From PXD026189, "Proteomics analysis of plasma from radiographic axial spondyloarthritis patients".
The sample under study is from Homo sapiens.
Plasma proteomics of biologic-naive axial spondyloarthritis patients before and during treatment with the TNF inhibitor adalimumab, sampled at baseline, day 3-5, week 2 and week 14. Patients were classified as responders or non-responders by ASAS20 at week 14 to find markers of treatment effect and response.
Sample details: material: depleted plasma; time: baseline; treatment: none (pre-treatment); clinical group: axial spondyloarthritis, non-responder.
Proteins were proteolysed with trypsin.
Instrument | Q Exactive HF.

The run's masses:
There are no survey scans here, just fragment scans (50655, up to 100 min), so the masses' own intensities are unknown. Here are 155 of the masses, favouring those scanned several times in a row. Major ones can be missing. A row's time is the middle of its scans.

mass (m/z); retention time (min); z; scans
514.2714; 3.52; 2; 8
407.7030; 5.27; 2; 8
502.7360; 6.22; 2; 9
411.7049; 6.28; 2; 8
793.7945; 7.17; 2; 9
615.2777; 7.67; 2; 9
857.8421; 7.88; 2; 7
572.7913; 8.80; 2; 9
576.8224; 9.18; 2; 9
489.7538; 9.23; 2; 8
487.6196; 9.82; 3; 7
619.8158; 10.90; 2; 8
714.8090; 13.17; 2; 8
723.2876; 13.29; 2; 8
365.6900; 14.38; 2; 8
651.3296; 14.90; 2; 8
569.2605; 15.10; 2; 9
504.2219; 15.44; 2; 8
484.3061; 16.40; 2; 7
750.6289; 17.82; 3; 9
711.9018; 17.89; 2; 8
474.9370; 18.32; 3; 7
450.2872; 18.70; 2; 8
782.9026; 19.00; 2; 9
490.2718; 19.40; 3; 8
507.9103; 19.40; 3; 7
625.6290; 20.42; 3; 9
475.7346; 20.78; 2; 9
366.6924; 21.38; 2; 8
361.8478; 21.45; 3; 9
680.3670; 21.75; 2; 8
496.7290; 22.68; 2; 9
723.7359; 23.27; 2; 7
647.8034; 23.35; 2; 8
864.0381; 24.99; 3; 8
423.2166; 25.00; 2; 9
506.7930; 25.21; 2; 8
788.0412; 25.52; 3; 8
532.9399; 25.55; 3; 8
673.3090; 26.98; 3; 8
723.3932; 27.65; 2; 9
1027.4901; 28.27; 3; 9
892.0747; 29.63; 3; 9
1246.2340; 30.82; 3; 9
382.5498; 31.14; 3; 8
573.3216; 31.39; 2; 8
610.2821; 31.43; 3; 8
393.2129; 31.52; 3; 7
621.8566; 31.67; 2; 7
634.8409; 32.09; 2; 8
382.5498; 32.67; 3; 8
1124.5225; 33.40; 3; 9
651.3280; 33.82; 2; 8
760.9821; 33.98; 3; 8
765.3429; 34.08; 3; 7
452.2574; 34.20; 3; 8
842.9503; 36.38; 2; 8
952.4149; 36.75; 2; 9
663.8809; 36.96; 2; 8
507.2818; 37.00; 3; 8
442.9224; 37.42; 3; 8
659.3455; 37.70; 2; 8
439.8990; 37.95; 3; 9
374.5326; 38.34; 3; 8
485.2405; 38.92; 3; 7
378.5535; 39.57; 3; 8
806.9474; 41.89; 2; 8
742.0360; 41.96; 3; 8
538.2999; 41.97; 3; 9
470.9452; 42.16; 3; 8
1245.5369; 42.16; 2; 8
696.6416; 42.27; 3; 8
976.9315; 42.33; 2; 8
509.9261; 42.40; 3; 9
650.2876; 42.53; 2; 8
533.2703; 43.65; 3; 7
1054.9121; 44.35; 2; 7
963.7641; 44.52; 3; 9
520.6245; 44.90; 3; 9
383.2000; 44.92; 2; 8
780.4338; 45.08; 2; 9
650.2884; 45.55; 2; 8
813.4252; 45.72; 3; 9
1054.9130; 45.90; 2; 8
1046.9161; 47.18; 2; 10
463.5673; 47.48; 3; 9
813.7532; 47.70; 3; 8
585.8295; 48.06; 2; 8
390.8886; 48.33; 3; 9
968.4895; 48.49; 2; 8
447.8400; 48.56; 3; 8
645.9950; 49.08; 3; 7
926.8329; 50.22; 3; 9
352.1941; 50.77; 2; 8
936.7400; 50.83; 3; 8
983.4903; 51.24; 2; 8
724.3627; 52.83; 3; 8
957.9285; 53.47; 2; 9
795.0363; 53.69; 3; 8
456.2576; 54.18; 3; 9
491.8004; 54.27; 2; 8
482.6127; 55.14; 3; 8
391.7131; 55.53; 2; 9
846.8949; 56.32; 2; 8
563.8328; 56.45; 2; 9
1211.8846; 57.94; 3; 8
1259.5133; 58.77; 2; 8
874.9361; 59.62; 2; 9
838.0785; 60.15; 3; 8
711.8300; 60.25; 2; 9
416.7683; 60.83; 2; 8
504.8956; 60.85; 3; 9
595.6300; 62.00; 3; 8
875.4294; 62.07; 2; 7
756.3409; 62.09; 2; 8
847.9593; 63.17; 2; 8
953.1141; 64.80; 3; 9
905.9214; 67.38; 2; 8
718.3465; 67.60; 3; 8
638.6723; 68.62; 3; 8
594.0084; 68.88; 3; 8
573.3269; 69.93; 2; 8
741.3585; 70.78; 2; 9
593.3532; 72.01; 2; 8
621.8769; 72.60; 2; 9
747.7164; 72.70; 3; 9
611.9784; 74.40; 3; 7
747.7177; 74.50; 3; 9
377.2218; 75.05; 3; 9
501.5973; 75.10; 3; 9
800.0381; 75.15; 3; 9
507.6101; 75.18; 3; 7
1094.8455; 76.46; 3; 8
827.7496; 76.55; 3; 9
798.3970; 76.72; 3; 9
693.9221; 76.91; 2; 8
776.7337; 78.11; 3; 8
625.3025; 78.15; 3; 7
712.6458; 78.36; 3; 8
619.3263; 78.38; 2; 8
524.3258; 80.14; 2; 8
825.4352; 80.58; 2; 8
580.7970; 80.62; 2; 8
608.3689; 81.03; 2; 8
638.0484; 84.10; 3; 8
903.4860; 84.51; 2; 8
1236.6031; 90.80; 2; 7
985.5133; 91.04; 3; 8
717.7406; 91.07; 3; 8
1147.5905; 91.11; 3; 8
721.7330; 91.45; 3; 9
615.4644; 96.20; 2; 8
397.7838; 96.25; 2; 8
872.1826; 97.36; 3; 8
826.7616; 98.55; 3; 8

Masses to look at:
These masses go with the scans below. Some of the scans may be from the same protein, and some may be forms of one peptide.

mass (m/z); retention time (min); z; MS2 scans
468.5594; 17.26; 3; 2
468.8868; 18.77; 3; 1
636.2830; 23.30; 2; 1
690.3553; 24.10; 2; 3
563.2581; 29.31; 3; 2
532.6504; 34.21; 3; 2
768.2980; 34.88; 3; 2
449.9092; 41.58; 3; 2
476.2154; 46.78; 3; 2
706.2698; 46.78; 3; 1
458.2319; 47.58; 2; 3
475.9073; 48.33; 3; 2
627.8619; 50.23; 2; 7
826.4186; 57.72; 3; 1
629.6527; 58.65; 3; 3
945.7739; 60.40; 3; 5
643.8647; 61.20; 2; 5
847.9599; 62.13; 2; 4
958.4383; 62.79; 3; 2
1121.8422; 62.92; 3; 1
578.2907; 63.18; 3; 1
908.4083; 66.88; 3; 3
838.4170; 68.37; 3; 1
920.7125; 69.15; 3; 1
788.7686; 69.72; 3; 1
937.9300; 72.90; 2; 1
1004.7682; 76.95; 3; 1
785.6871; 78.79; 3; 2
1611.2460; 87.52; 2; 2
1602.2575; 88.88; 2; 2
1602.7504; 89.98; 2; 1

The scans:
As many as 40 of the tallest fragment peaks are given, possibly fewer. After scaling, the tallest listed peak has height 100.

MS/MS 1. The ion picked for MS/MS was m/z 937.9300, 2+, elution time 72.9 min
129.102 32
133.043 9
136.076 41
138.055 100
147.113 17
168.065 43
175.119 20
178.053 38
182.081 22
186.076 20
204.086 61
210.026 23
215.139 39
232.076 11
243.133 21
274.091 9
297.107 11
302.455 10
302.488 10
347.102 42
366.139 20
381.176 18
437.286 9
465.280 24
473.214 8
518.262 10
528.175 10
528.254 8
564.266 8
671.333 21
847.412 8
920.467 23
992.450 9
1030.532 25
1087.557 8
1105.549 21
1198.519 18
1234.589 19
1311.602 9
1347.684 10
Proposed sequence: ELSSFIDKGQELC(cam)ADY
Confidence: high
Protein: Vitamin D-binding protein (GC, P02774)
Identified fragments: 182.081 [y1], 297.107 [y2], 528.175 [y4], 1198.519 [y10], 1311.602 [y11], 243.133 [b2], 564.266 [b5], 920.467 [b8], 1105.549 [b10], 1234.589 [b11], 1347.684 [b12], 1087.557 [b10-H2O], 215.139 [a2], 347.102 [int. C(cam)AD], 133.043 [imm. C(cam)], 136.076 [imm. Y]

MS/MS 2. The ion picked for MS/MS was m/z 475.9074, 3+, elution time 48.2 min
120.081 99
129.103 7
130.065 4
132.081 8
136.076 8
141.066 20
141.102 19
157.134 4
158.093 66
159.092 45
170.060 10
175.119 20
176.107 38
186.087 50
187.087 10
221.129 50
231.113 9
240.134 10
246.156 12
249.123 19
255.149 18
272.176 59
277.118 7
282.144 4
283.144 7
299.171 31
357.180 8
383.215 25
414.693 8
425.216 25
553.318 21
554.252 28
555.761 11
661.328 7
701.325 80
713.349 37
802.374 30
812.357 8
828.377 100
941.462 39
Proposed sequence: NAIWIDC(cam)GIHAR
Confidence: high
Protein: Carboxypeptidase B2 (CPB2, Q96IY4)
Identified fragments: 175.119 [y1], 246.156 [y2], 383.215 [y3], 553.318 [y5], 357.180 [y6 2+], 828.377 [y7], 414.693 [y7 2+], 941.462 [y8], 186.087 [b2], 299.171 [b3], 555.761 [y9-NH3 2+], 282.144 [b3-NH3], 158.093 [a2], 159.092 [imm. W]

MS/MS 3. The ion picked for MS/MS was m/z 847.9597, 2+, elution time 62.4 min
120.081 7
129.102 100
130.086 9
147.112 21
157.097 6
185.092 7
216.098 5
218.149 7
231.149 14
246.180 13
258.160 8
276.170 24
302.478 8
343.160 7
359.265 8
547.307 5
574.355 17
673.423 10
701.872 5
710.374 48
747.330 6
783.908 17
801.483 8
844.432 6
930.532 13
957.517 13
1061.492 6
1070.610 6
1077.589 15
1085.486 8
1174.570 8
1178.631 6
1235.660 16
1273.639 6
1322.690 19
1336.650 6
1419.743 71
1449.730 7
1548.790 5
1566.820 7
Proposed sequence: KFPSGTFEQVSQLVK
Confidence: high
Protein: Vitamin D-binding protein (GC, P02774)
Identified fragments: 147.112 [y1], 246.180 [y2], 359.265 [y3], 574.355 [y5], 673.423 [y6], 801.483 [y7], 930.532 [y8], 1077.589 [y9], 1178.631 [y10], 1235.660 [y11], 1322.690 [y12], 1419.743 [y13], 710.374 [y13 2+], 1566.820 [y14], 783.908 [y14 2+], 276.170 [b2], 1336.650 [b12], 1449.730 [b13], 1548.790 [b14], 129.102 [y1-H2O], 130.086 [y1-NH3], 258.160 [b2-H2O], 157.097 [int. PS-CO], 185.092 [int. PS], 216.098 [int. SQ], 343.160 [int. PSGT], 120.081 [imm. F]

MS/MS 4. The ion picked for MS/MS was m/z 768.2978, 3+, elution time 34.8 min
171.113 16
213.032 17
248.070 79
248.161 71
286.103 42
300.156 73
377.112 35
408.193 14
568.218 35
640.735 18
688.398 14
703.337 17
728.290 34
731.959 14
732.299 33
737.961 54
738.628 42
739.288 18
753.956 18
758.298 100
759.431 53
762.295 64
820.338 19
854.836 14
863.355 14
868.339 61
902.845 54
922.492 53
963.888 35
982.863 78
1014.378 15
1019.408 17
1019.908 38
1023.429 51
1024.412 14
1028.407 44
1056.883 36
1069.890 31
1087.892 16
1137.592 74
Proposed sequence: SC(cam)ESNSPFPVHPGTAEC(cam)C(cam)TK and a calcium ion in place of two protons (+37.947 Da), position not fixed by the fragments
Confidence: low
Protein: Vitamin D-binding protein (GC, P02774), if the peptide is right
Identified fragments: 248.161 [y2], 408.193 [y3], 568.218 [y4], 863.355 [y15 2+], 963.888 [y17 2+], 1028.407 [y18 2+], 739.288 [y19 3+], 248.070 [b2], 377.112 [b3], 868.339 [b16 2+], 640.735 [y11-NH3 2+], 854.836 [y15-NH3 2+], 1019.408 [y18-H2O 2+], 1019.908 [y18-NH3 2+], 1069.890 [b19-H2O 2+], 762.295 [prec-H2O 3+]

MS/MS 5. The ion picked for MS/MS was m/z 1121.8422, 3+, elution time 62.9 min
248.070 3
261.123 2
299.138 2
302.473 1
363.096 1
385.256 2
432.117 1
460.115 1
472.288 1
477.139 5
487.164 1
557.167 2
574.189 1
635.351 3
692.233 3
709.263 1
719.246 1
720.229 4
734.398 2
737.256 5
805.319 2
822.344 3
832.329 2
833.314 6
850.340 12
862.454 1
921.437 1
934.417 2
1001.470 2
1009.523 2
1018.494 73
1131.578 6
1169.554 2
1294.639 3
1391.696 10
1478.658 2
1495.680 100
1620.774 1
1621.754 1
Proposed sequence: NFM(ox)KTHNTC(cam)KAEGSEYQVLYIADDN(deam)EIR
Confidence: very low
Competing matches: NFM(ox)KTHNTC(cam)KAEGSEYQ(deam)VLYIADDNEIR (very low); NFM(ox)KTHNTC(cam)KAEGSEYQVLYIADDNEIR isolated at M+1 (very low)
Deamidation and a 13C precursor both add about 1 Da.
Protein: Prolow-density lipoprotein receptor-related protein 1 (LRP1, Q07954), if the peptide is right
Identified fragments, taking the likeliest candidate: 1478.658 [b12]

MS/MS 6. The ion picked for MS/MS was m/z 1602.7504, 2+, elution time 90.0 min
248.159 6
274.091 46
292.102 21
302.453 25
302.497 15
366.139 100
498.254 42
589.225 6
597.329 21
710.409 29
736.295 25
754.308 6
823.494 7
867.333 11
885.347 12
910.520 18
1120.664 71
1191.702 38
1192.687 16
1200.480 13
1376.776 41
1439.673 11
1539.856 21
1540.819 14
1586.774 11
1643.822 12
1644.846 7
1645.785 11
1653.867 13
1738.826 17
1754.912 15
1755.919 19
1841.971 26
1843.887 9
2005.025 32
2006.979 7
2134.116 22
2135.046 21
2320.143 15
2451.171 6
Proposed sequence: EYANQ(deam)FMWEYSTNYGQAPLSLLVSYTK
Confidence: low
Competing matches: EYAN(deam)QFMWEYSTNYGQAPLSLLVSYTK (low)
These differ only in where the modification sits.
Protein: Vitamin D-binding protein (GC, P02774)
Identified fragments, taking the likeliest candidate: 248.159 [y2], 498.254 [y4], 597.329 [y5], 710.409 [y6], 823.494 [y7], 910.520 [y8], 1120.664 [y10], 1191.702 [y11], 1376.776 [y13], 1539.856 [y14], 1653.867 [y15], 1754.912 [y16], 1841.971 [y17], 2005.025 [y18], 2320.143 [y20], 2451.171 [y21], 754.308 [b6], 885.347 [b7], 1200.480 [b9], 589.225 [b5-H2O], 736.295 [b6-H2O], 867.333 [b7-H2O], 1755.919 [y16 iso1]

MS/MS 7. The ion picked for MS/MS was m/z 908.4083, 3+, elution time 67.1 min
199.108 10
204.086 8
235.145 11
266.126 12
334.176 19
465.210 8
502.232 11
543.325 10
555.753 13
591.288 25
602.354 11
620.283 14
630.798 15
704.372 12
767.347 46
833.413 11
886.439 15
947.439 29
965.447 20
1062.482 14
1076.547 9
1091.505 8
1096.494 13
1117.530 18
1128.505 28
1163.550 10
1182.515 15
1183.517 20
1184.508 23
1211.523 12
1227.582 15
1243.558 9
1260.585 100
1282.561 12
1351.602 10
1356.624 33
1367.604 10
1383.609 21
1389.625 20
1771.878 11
Proposed sequence: HQPQEFPTYVEP(ox)TNDEIC(cam)EAFR
Confidence: very low
Protein: Vitamin D-binding protein (GC, P02774), if the peptide is right
Identified fragments: 1367.604 [y11], 266.126 [b2], 620.283 [b5], 767.347 [b6], 965.447 [b8], 1128.505 [b9], 1227.582 [b10], 1356.624 [b11], 947.439 [b8-H2O], 555.753 [b9-H2O 2+], 502.232 [int. PQEF]

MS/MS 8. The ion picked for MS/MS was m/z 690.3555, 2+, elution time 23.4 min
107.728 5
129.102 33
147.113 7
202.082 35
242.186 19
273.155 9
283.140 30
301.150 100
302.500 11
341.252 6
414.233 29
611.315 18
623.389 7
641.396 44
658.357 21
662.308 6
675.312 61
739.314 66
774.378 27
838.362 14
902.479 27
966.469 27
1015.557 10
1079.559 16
Proposed sequence: NSVIKVPM(ox)M(ox)NSK
Confidence: fairly high
Protein: Plasma protease C1 inhibitor (SERPING1, P05155)
Identified fragments: 147.113 [y1], 739.314 [y6], 966.469 [y8], 1079.559 [y9], 202.082 [b2], 301.150 [b3], 414.233 [b4], 641.396 [b6], 129.102 [y1-H2O], 675.312 [y6-CH4SO], 774.378 [y7-CH4SO], 902.479 [y8-CH4SO], 1015.557 [y9-CH4SO], 283.140 [b3-H2O], 623.389 [b6-H2O], 273.155 [a3], 658.357 [prec-CH4SO 2+], 242.186 [int. IK], 341.252 [int. VIK]

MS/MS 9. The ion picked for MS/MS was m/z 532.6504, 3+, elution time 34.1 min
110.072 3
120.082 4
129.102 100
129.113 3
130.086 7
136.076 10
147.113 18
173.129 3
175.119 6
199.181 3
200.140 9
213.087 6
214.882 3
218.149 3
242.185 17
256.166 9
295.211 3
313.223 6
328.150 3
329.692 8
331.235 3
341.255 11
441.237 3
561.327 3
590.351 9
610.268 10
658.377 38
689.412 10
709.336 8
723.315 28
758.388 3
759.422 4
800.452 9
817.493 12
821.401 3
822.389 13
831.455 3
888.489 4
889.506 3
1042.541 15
Proposed sequence: LKAKLPDATPTELAK
Confidence: high
Protein: Vitamin D-binding protein (GC, P02774)
Identified fragments: 147.113 [y1], 218.149 [y2], 331.235 [y3], 561.327 [y5], 658.377 [y6], 329.692 [y6 2+], 759.422 [y7], 1042.541 [y10], 242.185 [b2], 313.223 [b3], 129.102 [y1-H2O], 130.086 [y1-NH3], 200.140 [y2-H2O], 295.211 [b3-H2O], 328.150 [int. PTE], 441.237 [int. PTEL]

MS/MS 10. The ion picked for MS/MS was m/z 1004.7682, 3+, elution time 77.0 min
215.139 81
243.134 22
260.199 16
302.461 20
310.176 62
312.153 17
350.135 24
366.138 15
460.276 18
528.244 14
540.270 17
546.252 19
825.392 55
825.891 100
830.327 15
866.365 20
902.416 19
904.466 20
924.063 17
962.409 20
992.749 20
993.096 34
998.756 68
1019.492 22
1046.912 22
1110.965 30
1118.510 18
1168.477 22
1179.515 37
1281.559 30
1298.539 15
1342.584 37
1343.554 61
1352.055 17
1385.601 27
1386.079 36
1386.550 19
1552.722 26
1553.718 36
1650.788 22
Proposed sequence: ELSSFIDKGQELC(cam)ADYSENTFTEYK with a potassium ion in place of a proton (+37.956 Da) (unlocalised)
Confidence: low
Protein: Vitamin D-binding protein (GC, P02774), if the peptide is right
Identified fragments: 310.176 [y2], 540.270 [y4], 902.416 [y7], 1118.510 [y9], 1281.559 [y10], 1046.912 [y17 2+], 1110.965 [y18 2+], 1168.477 [y19 2+], 1298.539 [y21 2+], 1385.601 [y23 2+], 924.063 [y23 3+], 243.134 [b2], 866.365 [b15 2+], 1352.055 [b23 2+], 312.153 [b3-H2O], 546.252 [b5-H2O], 1343.554 [b23-NH3 2+], 215.139 [a2], 998.756 [prec-H2O 3+], 350.135 [int. ADY]

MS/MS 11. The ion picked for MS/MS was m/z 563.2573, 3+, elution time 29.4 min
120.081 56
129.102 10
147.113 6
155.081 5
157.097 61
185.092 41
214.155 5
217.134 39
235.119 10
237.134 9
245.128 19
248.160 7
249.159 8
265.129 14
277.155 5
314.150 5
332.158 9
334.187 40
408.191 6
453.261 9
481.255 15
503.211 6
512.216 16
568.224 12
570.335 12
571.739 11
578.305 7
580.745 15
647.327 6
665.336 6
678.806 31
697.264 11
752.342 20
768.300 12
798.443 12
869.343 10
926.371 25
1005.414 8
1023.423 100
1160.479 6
Proposed sequence: SPFPVHPGTAEC(cam)C(cam)TK
Confidence: high
Protein: Vitamin D-binding protein (GC, P02774)
Identified fragments: 147.113 [y1], 248.160 [y2], 408.191 [y3], 568.224 [y4], 697.264 [y5], 768.300 [y6], 869.343 [y7], 926.371 [y8], 1023.423 [y9], 512.216 [y9 2+], 1160.479 [y10], 580.745 [y10 2+], 678.806 [y12 2+], 752.342 [y13 2+], 185.092 [b2], 332.158 [b3], 665.336 [b6], 129.102 [y1-H2O], 1005.414 [y9-H2O], 503.211 [y9-H2O 2+], 571.739 [y10-H2O 2+], 314.150 [b3-H2O], 647.327 [b6-H2O], 157.097 [a2], 155.081 [int. PG], 217.134 [int. PF-CO], 235.119 [int. HP], 237.134 [int. VH], 245.128 [int. PF], 334.187 [int. PVH], 481.255 [int. FPVH], 578.305 [int. PFPVH], 120.081 [imm. F]

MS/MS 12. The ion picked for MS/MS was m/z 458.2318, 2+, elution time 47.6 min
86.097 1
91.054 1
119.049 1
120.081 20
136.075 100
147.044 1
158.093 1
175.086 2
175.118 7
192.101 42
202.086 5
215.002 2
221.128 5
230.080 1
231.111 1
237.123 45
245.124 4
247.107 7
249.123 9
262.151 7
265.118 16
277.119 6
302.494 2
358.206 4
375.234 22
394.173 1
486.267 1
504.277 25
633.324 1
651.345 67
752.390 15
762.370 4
Proposed sequence: YTFELSR
Confidence: high
Protein: Vitamin D-binding protein (GC, P02774)
Identified fragments: 175.118 [y1], 262.151 [y2], 375.234 [y3], 504.277 [y4], 651.345 [y5], 752.390 [y6], 265.118 [b2], 158.093 [y1-NH3], 245.124 [y2-NH3], 358.206 [y3-NH3], 486.267 [y4-H2O], 247.107 [b2-H2O], 394.173 [b3-H2O], 237.123 [a2], 221.128 [int. TF-CO], 231.111 [int. TF-H2O], 249.123 [int. TF], 277.119 [int. FE], 86.097 [imm. L/I], 120.081 [imm. F], 136.075 [imm. Y]

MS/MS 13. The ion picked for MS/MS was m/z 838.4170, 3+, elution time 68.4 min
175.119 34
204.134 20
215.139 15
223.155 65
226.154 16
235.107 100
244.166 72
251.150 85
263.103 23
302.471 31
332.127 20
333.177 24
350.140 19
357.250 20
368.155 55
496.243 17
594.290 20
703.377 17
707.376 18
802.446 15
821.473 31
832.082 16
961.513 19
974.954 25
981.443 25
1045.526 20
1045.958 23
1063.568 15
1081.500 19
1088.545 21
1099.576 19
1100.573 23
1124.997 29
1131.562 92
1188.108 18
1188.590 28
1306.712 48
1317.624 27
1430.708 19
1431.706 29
Proposed sequence: HLSLLTTLSN(deam)RVC(cam)SQYAAYGEK isolated at M+1
Confidence: low
Competing matches: HLSLLTTLSNRVC(cam)SQ(deam)YAAYGEK isolated at M+1 (very low)
Protein: Vitamin D-binding protein (GC, P02774), if the peptide is right
Identified fragments, taking the likeliest candidate: 333.177 [y3], 496.243 [y4], 974.954 [y17 2+], 1131.562 [y20 2+], 1188.108 [y21 2+], 251.150 [b2], 1063.568 [b10-H2O], 223.155 [a2], 832.082 [prec-H2O 3+]

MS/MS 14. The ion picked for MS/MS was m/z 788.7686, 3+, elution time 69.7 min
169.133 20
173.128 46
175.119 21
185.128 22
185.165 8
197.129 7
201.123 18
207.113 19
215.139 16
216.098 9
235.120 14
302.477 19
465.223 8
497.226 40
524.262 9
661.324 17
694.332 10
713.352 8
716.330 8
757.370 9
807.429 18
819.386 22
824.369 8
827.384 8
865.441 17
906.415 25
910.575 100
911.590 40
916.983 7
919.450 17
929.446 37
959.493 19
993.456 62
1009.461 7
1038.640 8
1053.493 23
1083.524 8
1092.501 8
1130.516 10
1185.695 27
Proposed sequence: AIMEKLEM(ox)SKFQPTLLTLPR isolated at M+2
Confidence: low
Competing matches: AIM(ox)EKLEMSKFQPTLLTLPR isolated at M+2 (very low)
These differ only in where the modification sits.
Protein: Plasma protease C1 inhibitor (SERPING1, P05155), if the peptide is right
Identified fragments, taking the likeliest candidate: 175.119 [y1], 910.575 [y8], 1038.640 [y9], 1185.695 [y10], 185.128 [b2]

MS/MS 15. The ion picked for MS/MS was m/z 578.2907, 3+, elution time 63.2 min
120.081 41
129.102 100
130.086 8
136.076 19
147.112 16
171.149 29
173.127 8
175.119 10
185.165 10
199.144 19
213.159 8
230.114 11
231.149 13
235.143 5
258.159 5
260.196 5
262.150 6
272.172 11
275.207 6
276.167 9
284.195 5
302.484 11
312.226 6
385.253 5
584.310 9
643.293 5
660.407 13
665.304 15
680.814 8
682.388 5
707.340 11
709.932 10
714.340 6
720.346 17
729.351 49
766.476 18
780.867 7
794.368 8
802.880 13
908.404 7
Proposed sequence: KFPSGTFEQVSQLVK with a calcium ion in place of two protons (+37.947 Da); the site is not settled
Confidence: low
Protein: Vitamin D-binding protein (GC, P02774), if the peptide is right
Identified fragments: 147.112 [y1], 680.814 [y12 2+], 729.351 [y13 2+], 802.880 [y14 2+], 276.167 [b2], 129.102 [y1-H2O], 130.086 [y1-NH3], 720.346 [y13-H2O 2+], 794.368 [y14-NH3 2+], 258.159 [b2-H2O], 120.081 [imm. F]

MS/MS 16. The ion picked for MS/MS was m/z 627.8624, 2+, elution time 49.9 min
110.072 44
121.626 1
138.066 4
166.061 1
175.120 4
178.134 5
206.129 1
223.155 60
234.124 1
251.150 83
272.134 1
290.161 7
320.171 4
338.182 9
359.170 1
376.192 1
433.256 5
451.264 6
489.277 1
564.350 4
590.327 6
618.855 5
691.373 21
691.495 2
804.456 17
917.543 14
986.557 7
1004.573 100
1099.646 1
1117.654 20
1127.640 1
Proposed sequence: HLSLLTTLSNR
Confidence: high
Protein: Vitamin D-binding protein (GC, P02774)
Identified fragments: 175.120 [y1], 376.192 [y3], 489.277 [y4], 590.327 [y5], 691.373 [y6], 804.456 [y7], 917.543 [y8], 1004.573 [y9], 1117.654 [y10], 251.150 [b2], 338.182 [b3], 451.264 [b4], 564.350 [b5], 272.134 [y2-NH3], 359.170 [y3-NH3], 986.557 [y9-H2O], 1099.646 [y10-H2O], 320.171 [b3-H2O], 433.256 [b4-H2O], 223.155 [a2], 618.855 [prec-H2O 2+], 110.072 [imm. H]

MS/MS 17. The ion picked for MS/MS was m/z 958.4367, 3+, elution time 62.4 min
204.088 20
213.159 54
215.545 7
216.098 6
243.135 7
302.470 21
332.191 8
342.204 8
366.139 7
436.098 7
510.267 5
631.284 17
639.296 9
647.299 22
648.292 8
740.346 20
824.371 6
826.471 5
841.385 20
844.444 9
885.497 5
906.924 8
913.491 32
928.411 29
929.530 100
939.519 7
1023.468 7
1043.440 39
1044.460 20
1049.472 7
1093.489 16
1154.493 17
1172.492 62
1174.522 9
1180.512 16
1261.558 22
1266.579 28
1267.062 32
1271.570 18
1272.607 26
Proposed sequence: VLEPTLKSLGEC(cam)C(cam)DVEDSTTC(cam)FNAK
Confidence: fairly high
Protein: Vitamin D-binding protein (GC, P02774)
Identified fragments: 332.191 [y3], 639.296 [y5], 740.346 [y6], 841.385 [y7], 928.411 [y8], 1043.440 [y9], 1172.492 [y10], 1271.570 [y11], 1266.579 [y22 2+], 213.159 [b2], 342.204 [b3], 824.371 [y7-NH3], 1154.493 [y10-H2O], 906.924 [b16-H2O 2+], 243.135 [int. LE], 436.098 [int. C(cam)C(cam)D]

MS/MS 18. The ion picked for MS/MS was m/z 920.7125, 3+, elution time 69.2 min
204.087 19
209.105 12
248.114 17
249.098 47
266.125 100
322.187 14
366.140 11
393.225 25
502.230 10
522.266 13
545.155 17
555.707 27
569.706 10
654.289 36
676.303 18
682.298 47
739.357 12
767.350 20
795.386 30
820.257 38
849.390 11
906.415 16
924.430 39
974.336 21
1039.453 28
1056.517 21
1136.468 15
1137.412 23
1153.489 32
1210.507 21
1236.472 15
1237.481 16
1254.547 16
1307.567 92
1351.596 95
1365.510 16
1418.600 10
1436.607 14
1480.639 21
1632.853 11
Proposed sequence: HQPQEFPTYVEPTNDEIC(cam)EAFR with an iron(III) ion in place of three protons (+52.911 Da) (unlocalised)
Confidence: fairly high
Protein: Vitamin D-binding protein (GC, P02774)
Identified fragments: 322.187 [y2], 393.225 [y3], 522.266 [y4], 682.298 [y5], 795.386 [y6], 924.430 [y7], 1039.453 [y8], 1153.489 [y9], 1254.547 [y10], 1351.596 [y11], 676.303 [y11 2+], 1480.639 [y12], 266.125 [b2], 820.257 [b6], 906.415 [y7-H2O], 1136.468 [y9-NH3], 248.114 [b2-H2O], 249.098 [b2-NH3]

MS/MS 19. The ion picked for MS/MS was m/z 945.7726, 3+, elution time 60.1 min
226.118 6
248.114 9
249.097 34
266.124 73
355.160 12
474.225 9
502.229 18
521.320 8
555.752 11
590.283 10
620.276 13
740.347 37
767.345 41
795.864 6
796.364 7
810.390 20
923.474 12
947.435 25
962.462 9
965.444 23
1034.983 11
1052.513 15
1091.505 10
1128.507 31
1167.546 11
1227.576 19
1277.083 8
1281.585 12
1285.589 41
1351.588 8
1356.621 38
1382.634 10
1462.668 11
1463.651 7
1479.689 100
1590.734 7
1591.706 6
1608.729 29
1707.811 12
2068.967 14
Proposed sequence: HQPQEFPTYVEPTNDEIC(cam)EAFRK
Confidence: high
Protein: Vitamin D-binding protein (GC, P02774)
Identified fragments: 521.320 [y4], 810.390 [y6], 923.474 [y7], 1052.513 [y8], 1167.546 [y9], 1281.585 [y10], 1382.634 [y11], 1479.689 [y12], 740.347 [y12 2+], 1608.729 [y13], 1707.811 [y14], 2068.967 [y17], 1034.983 [y17 2+], 1285.589 [y21 2+], 266.124 [b2], 620.276 [b5], 767.345 [b6], 965.444 [b8], 1128.507 [b9], 1227.576 [b10], 1356.621 [b11], 1462.668 [y12-NH3], 1591.706 [y13-NH3], 795.864 [y13-H2O 2+], 1277.083 [y21-NH3 2+], 248.114 [b2-H2O], 249.097 [b2-NH3], 947.435 [b8-H2O], 474.225 [b8-H2O 2+], 555.752 [b9-H2O 2+], 226.118 [int. QP], 355.160 [int. PQE], 502.229 [int. PQEF], 590.283 [int. PTYVE], 796.364 [y13-H2O 2+ iso1]

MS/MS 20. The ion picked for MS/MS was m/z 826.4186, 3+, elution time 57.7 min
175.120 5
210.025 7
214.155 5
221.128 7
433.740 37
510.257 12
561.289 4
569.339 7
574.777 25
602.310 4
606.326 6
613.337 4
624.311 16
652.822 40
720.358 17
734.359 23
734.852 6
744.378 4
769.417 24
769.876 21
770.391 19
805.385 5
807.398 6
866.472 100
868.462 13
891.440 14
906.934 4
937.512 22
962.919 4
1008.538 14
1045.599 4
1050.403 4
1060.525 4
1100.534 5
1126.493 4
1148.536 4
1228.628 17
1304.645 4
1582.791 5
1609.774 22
Proposed sequence: no confident match

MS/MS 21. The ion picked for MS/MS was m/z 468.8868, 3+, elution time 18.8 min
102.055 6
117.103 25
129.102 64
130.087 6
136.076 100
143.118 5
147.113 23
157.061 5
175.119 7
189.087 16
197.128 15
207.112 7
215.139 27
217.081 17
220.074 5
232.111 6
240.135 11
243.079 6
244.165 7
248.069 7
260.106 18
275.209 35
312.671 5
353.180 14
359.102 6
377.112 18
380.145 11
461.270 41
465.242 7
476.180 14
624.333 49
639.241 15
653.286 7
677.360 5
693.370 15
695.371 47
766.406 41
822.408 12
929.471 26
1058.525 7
Proposed sequence: VC(cam)SQ(deam)YAAYGEKK
Confidence: high
Protein: Vitamin D-binding protein (GC, P02774)
Identified fragments: 147.113 [y1], 275.209 [y2], 461.270 [y4], 624.333 [y5], 312.671 [y5 2+], 695.371 [y6], 766.406 [y7], 929.471 [y8], 465.242 [y8 2+], 1058.525 [y9], 653.286 [y11 2+], 260.106 [b2], 476.180 [b4], 639.241 [b5], 129.102 [y1-H2O], 130.087 [y1-NH3], 677.360 [y6-H2O], 232.111 [a2], 189.087 [int. SQ(deam)-CO], 217.081 [int. SQ(deam)], 220.074 [int. C(cam)S-CO], 248.069 [int. C(cam)S], 359.102 [int. C(cam)SQ(deam)-H2O], 377.112 [int. C(cam)SQ(deam)], 380.145 [int. SQ(deam)Y], 102.055 [imm. E], 136.076 [imm. Y]

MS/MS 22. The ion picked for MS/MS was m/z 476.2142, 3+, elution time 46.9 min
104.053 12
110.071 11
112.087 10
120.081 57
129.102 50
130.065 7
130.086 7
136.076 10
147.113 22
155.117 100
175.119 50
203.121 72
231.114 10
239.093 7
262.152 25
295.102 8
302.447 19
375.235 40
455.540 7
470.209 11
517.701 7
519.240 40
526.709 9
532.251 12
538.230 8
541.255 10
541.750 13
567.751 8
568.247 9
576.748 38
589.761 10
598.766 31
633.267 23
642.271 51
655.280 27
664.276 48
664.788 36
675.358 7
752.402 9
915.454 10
Relative to scan 12, the neutral mass is about 511.17 Da heavier. The peaks in common include scan 12's y1, y2, y3 and y6.
Proposed sequence: VMDKYTFELSR with a calcium ion in place of two protons (+37.947 Da) (unlocalised)
Confidence: fairly high
Protein: Vitamin D-binding protein (GC, P02774)
Identified fragments: 175.119 [y1], 262.152 [y2], 375.235 [y3], 752.402 [y6], 915.454 [y7], 598.766 [y9 2+], 664.276 [y10 2+], 231.114 [b2], 526.709 [b8 2+], 589.761 [y9-H2O 2+], 655.280 [y10-H2O 2+], 517.701 [b8-H2O 2+], 203.121 [a2], 470.209 [prec-H2O 3+], 104.053 [imm. M], 112.087 [imm. R-NH3], 120.081 [imm. F], 136.076 [imm. Y]

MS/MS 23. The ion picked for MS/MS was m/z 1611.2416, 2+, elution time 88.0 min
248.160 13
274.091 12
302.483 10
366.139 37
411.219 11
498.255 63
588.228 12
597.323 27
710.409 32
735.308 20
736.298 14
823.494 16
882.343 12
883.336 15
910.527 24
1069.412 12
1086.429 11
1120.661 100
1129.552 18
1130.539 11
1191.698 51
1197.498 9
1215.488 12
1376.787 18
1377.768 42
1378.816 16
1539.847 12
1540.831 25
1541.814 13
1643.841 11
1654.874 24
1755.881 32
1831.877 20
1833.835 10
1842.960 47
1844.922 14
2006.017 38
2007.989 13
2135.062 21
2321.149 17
Proposed sequence: EYANQFM(ox)WEYSTNYGQ(deam)APLSLLVSYTK isolated at M+1
Confidence: low
Competing matches: EYANQFM(ox)WEYSTN(deam)YGQAPLSLLVSYTK isolated at M+1 (very low)
Protein: Vitamin D-binding protein (GC, P02774)
Identified fragments, taking the likeliest candidate: 248.160 [y2], 411.219 [y3], 498.255 [y4], 597.323 [y5], 710.409 [y6], 823.494 [y7], 910.527 [y8], 1120.661 [y10], 1191.698 [y11], 1377.768 [y13], 1540.831 [y14], 1654.874 [y15], 1842.960 [y17], 2006.017 [y18], 2135.062 [y19], 2321.149 [y20], 1086.429 [b8], 1215.488 [b9], 735.308 [b6-H2O], 736.298 [b6-NH3], 882.343 [b7-H2O], 883.336 [b7-NH3], 1069.412 [b8-NH3]

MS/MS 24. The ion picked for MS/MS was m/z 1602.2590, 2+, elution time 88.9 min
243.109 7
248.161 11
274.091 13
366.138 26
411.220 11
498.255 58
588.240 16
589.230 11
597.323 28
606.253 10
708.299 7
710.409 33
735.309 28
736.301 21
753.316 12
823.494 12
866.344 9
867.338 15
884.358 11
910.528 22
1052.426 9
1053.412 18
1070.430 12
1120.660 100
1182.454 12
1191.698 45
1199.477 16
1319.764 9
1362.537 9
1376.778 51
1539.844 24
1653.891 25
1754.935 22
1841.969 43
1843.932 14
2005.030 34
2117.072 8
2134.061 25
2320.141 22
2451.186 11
Proposed sequence: EYANQFMWEYSTNYGQAPLSLLVSYTK
Confidence: high
Protein: Vitamin D-binding protein (GC, P02774)
Identified fragments: 248.161 [y2], 411.220 [y3], 498.255 [y4], 597.323 [y5], 710.409 [y6], 823.494 [y7], 910.528 [y8], 1120.660 [y10], 1191.698 [y11], 1319.764 [y12], 1376.778 [y13], 1539.844 [y14], 1653.891 [y15], 1754.935 [y16], 1841.969 [y17], 2005.030 [y18], 2134.061 [y19], 2320.141 [y20], 2451.186 [y21], 606.253 [b5], 753.316 [b6], 884.358 [b7], 1070.430 [b8], 1199.477 [b9], 1362.537 [b10], 588.240 [b5-H2O], 589.230 [b5-NH3], 735.309 [b6-H2O], 736.301 [b6-NH3], 866.344 [b7-H2O], 867.338 [b7-NH3], 1052.426 [b8-H2O], 1053.412 [b8-NH3], 1182.454 [b9-NH3], 243.109 [int. NQ]

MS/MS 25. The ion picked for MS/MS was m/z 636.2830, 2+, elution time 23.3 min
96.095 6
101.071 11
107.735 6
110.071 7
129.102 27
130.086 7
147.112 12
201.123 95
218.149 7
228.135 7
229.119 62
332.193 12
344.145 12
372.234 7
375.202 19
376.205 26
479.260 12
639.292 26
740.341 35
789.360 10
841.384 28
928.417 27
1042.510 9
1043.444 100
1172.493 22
Relative to scan 17, this peptide measures about 1601.74 Da lighter. Recurring here: scan 17's y3, y5, y6, y7, y8, y9 and y10.
Proposed sequence: VEDSTTC(cam)FNAK
Confidence: high
Protein: Vitamin D-binding protein (GC, P02774)
Identified fragments: 147.112 [y1], 218.149 [y2], 332.193 [y3], 479.260 [y4], 639.292 [y5], 740.341 [y6], 841.384 [y7], 928.417 [y8], 1043.444 [y9], 1172.493 [y10], 229.119 [b2], 344.145 [b3], 129.102 [y1-H2O], 130.086 [y1-NH3], 201.123 [a2]

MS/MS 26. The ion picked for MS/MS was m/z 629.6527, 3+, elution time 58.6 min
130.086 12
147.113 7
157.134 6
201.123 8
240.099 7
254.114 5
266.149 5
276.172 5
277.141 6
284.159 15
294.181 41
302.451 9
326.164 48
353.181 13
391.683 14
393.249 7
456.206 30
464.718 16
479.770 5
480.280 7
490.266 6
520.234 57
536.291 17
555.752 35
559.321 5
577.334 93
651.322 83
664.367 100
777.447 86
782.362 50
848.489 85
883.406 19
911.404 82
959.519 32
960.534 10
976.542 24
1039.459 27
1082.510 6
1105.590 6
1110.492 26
Proposed sequence: HRLEDMEQALSPSVFK
Confidence: high
Protein: Plasma protease C1 inhibitor (SERPING1, P05155)
Identified fragments: 147.113 [y1], 294.181 [y2], 393.249 [y3], 480.280 [y4], 577.334 [y5], 664.367 [y6], 777.447 [y7], 848.489 [y8], 976.542 [y9], 1105.590 [y10], 536.291 [b4], 651.322 [b5], 326.164 [b5 2+], 782.362 [b6], 391.683 [b6 2+], 911.404 [b7], 456.206 [b7 2+], 1039.459 [b8], 520.234 [b8 2+], 1110.492 [b9], 555.752 [b9 2+], 130.086 [y1-NH3], 276.172 [y2-H2O], 559.321 [y5-H2O], 959.519 [y9-NH3], 479.770 [y9-H2O 2+], 277.141 [b2-NH3], 883.406 [a7], 1082.510 [a9], 201.123 [int. LS], 266.149 [int. PSV-H2O], 284.159 [int. PSV]

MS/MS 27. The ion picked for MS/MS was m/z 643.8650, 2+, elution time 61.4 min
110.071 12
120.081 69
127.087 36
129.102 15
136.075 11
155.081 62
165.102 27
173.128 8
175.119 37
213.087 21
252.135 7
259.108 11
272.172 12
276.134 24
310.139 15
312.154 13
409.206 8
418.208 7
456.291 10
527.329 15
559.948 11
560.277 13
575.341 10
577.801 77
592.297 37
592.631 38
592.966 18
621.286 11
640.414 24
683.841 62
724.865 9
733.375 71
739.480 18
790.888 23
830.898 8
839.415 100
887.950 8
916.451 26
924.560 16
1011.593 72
Proposed sequence: FQSGQVLAALPR
Confidence: high
Protein: Carboxypeptidase B2 (CPB2, Q96IY4)
Identified fragments: 175.119 [y1], 272.172 [y2], 456.291 [y4], 527.329 [y5], 640.414 [y6], 739.480 [y7], 924.560 [y9], 1011.593 [y10], 276.134 [b2], 259.108 [b2-NH3], 120.081 [imm. F]

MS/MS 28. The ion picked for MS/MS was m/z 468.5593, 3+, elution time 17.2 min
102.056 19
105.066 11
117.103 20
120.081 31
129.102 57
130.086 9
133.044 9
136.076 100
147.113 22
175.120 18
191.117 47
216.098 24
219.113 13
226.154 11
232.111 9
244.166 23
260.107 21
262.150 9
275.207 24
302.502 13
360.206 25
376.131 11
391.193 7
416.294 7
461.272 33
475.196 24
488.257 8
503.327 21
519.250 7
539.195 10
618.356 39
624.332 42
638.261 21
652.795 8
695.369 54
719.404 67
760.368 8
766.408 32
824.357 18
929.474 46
Compared with scan 21, this peptide measures about 0.98 Da lighter. The peaks in common include scan 21's b2, y1, y2, y4, y5, y6, y7 and y8. Shifted by that mass, divided by the ion's charge: scan 21's b4 to 475.196, b5 to 638.261, y11 2+ to 652.795.
Proposed sequence: VC(cam)SQYAAYGEKK
Confidence: high
Protein: Vitamin D-binding protein (GC, P02774)
Identified fragments: 147.113 [y1], 275.207 [y2], 461.272 [y4], 624.332 [y5], 695.369 [y6], 766.408 [y7], 929.474 [y8], 652.795 [y11 2+], 260.107 [b2], 475.196 [b4], 638.261 [b5], 129.102 [y1-H2O], 130.086 [y1-NH3], 232.111 [a2], 216.098 [int. SQ], 376.131 [int. C(cam)SQ], 102.056 [imm. E], 133.044 [imm. C(cam)], 136.076 [imm. Y]

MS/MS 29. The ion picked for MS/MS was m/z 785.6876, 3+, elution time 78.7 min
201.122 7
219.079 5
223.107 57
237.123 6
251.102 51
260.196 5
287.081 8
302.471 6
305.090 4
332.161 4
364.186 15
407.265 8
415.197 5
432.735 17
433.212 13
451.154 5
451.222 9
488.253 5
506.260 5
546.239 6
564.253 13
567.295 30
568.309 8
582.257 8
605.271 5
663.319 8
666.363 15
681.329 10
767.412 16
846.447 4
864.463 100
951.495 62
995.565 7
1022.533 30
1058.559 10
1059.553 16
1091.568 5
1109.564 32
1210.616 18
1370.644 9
Proposed sequence: SYLSMVGSC(cam)C(cam)TSASPTVC(cam)FLK
Confidence: high
Protein: Vitamin D-binding protein (GC, P02774)
Identified fragments: 260.196 [y2], 407.265 [y3], 567.295 [y4], 666.363 [y5], 767.412 [y6], 864.463 [y7], 432.735 [y7 2+], 951.495 [y8], 1022.533 [y9], 1109.564 [y10], 1210.616 [y11], 1370.644 [y12], 251.102 [b2], 364.186 [b3], 451.222 [b4], 582.257 [b5], 681.329 [b6], 846.447 [y7-H2O], 433.212 [b4-H2O], 564.253 [b5-H2O], 663.319 [b6-H2O], 223.107 [a2], 201.122 [int. LS], 219.079 [int. SM], 287.081 [int. GSC(cam)-H2O], 305.090 [int. GSC(cam)], 332.161 [int. LSM], 605.271 [int. PTVC(cam)F]

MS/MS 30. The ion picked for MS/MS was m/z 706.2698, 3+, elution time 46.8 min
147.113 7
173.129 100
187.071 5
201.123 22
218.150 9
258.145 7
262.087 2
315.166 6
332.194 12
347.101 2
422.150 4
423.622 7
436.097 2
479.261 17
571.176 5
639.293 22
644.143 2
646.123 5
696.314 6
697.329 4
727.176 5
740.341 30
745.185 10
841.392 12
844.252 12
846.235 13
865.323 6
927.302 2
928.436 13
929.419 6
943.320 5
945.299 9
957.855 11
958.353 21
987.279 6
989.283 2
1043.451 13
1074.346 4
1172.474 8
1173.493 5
Against scan 17, the neutral mass is about 756.50 Da lighter. Recurring here: that scan's y3, y5, y6, y7 and y9.
Proposed sequence: SLGEC(cam)C(cam)DVEDSTTC(cam)FNAK and an aluminium ion in place of three protons (+23.958 Da), position not fixed by the fragments
Confidence: fairly high
Protein: Vitamin D-binding protein (GC, P02774)
Identified fragments: 147.113 [y1], 218.150 [y2], 332.194 [y3], 479.261 [y4], 639.293 [y5], 740.341 [y6], 841.392 [y7], 1043.451 [y9], 201.123 [b2], 258.145 [b3], 846.235 [b7], 945.299 [b8], 1074.346 [b9], 315.166 [y3-NH3], 927.302 [b8-H2O], 173.129 [a2], 187.071 [int. GE], 262.087 [int. TC(cam)], 347.101 [int. GEC(cam)], 422.150 [int. C(cam)FN]

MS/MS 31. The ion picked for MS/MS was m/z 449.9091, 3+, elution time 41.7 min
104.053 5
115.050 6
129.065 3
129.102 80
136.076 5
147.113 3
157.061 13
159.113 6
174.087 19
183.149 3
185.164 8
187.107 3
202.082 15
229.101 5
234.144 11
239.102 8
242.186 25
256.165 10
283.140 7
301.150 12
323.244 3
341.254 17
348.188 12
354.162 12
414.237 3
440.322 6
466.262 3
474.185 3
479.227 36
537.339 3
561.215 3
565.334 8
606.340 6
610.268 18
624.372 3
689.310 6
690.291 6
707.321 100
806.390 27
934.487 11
Compared with scan 8, this peptide measures about 31.99 Da lighter. Recurring here: scan 8's b2, b3, b4 and y1. Shifted by that mass: that scan's y6 to 707.321, y8 to 934.487.
Proposed sequence: NSVIKVPMMNSK
Confidence: high
Protein: Plasma protease C1 inhibitor (SERPING1, P05155)
Identified fragments: 147.113 [y1], 234.144 [y2], 348.188 [y3], 479.227 [y4], 610.268 [y5], 707.321 [y6], 354.162 [y6 2+], 806.390 [y7], 934.487 [y8], 202.082 [b2], 301.150 [b3], 414.237 [b4], 129.102 [y1-H2O], 689.310 [y6-H2O], 690.291 [y6-NH3], 283.140 [b3-H2O], 624.372 [b6-NH3], 174.087 [a2], 159.113 [int. SV-CO], 187.107 [int. SV], 229.101 [int. PM], 242.186 [int. IK], 341.254 [int. VIK], 440.322 [int. VIKV], 474.185 [int. PMMN], 561.215 [int. PMMNS], 104.053 [imm. M]

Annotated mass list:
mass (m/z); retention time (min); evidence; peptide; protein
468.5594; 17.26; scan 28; VC(cam)SQYAAYGEKK; GC
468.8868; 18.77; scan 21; VC(cam)SQ(deam)YAAYGEKK; GC
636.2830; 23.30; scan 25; VEDSTTC(cam)FNAK; GC
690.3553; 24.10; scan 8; NSVIKVPM(ox)M(ox)NSK; SERPING1
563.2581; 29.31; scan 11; SPFPVHPGTAEC(cam)C(cam)TK; GC
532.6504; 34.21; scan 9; LKAKLPDATPTELAK; GC
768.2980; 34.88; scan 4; SC(cam)ESNSPFPVHPGTAEC(cam)C(cam)TK, carrying a calcium ion in place of two protons (+37.947 Da) at an undetermined site (only a guess); GC, if the peptide is right
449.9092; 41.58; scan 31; NSVIKVPMMNSK; SERPING1
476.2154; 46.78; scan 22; VMDKYTFELSR + a calcium ion in place of two protons (+37.947 Da) (site open); GC
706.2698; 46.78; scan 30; SLGEC(cam)C(cam)DVEDSTTC(cam)FNAK + an aluminium ion in place of three protons (+23.958 Da) (site open); GC
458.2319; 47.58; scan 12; YTFELSR; GC
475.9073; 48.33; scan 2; NAIWIDC(cam)GIHAR; CPB2
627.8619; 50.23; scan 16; HLSLLTTLSNR; GC
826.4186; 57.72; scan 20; no label; -
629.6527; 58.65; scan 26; HRLEDMEQALSPSVFK; SERPING1
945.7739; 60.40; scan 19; HQPQEFPTYVEPTNDEIC(cam)EAFRK; GC
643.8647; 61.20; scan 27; FQSGQVLAALPR; CPB2
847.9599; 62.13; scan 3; KFPSGTFEQVSQLVK; GC
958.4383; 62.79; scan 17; VLEPTLKSLGEC(cam)C(cam)DVEDSTTC(cam)FNAK; GC
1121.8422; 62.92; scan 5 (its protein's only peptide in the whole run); NFM(ox)KTHNTC(cam)KAEGSEYQVLYIADDN(deam)EIR (only a guess); LRP1, if the peptide is right (rests on one peptide)
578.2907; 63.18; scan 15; KFPSGTFEQVSQLVK and a calcium ion in place of two protons (+37.947 Da), position not fixed by the fragments (only a guess); GC, if the peptide is right
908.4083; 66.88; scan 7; HQPQEFPTYVEP(ox)TNDEIC(cam)EAFR (only a guess); GC, if the peptide is right
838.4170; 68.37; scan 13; HLSLLTTLSN(deam)RVC(cam)SQYAAYGEK isolated at M+1 (only a guess); GC, if the peptide is right
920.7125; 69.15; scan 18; HQPQEFPTYVEPTNDEIC(cam)EAFR, carrying an iron(III) ion in place of three protons (+52.911 Da) at an undetermined site; GC
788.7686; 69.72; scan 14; AIMEKLEM(ox)SKFQPTLLTLPR isolated at M+2 (only a guess); SERPING1, if the peptide is right
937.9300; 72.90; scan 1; ELSSFIDKGQELC(cam)ADY; GC
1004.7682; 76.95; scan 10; ELSSFIDKGQELC(cam)ADYSENTFTEYK + a potassium ion in place of a proton (+37.956 Da) (site open) (only a guess); GC, if the peptide is right
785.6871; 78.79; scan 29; SYLSMVGSC(cam)C(cam)TSASPTVC(cam)FLK; GC
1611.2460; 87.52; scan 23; EYANQFM(ox)WEYSTNYGQ(deam)APLSLLVSYTK isolated at M+1 (uncertain); GC
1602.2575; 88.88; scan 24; EYANQFMWEYSTNYGQAPLSLLVSYTK; GC
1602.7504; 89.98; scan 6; EYANQ(deam)FMWEYSTNYGQAPLSLLVSYTK (site uncertain); GC

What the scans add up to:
- Scans 1, 3, 6, 9, 11, 12, 16, 17, 18, 19, 21, 22, 23, 24, 25, 28, 29 and 30: 15 peptides of Vitamin D-binding protein (GC, P02774). These scans cover residues 51-65, 100-114, 128-150, 154-201, 208-230, 342-352, 364-388, 395-410 and 426-440 of its 474 residues. Scans 4, 7, 10, 13 and 15 may belong here too.
- Scans 2 and 27: 2 peptides of Carboxypeptidase B2 (CPB2, Q96IY4). These scans cover residues 23-34 and 172-183 of its 423 residues.
- Scans 8, 26 and 31: 2 peptides of Plasma protease C1 inhibitor (SERPING1, P05155). These scans cover residues 317-328 and 365-380 of its 500 residues. Scan 14 may belong here too.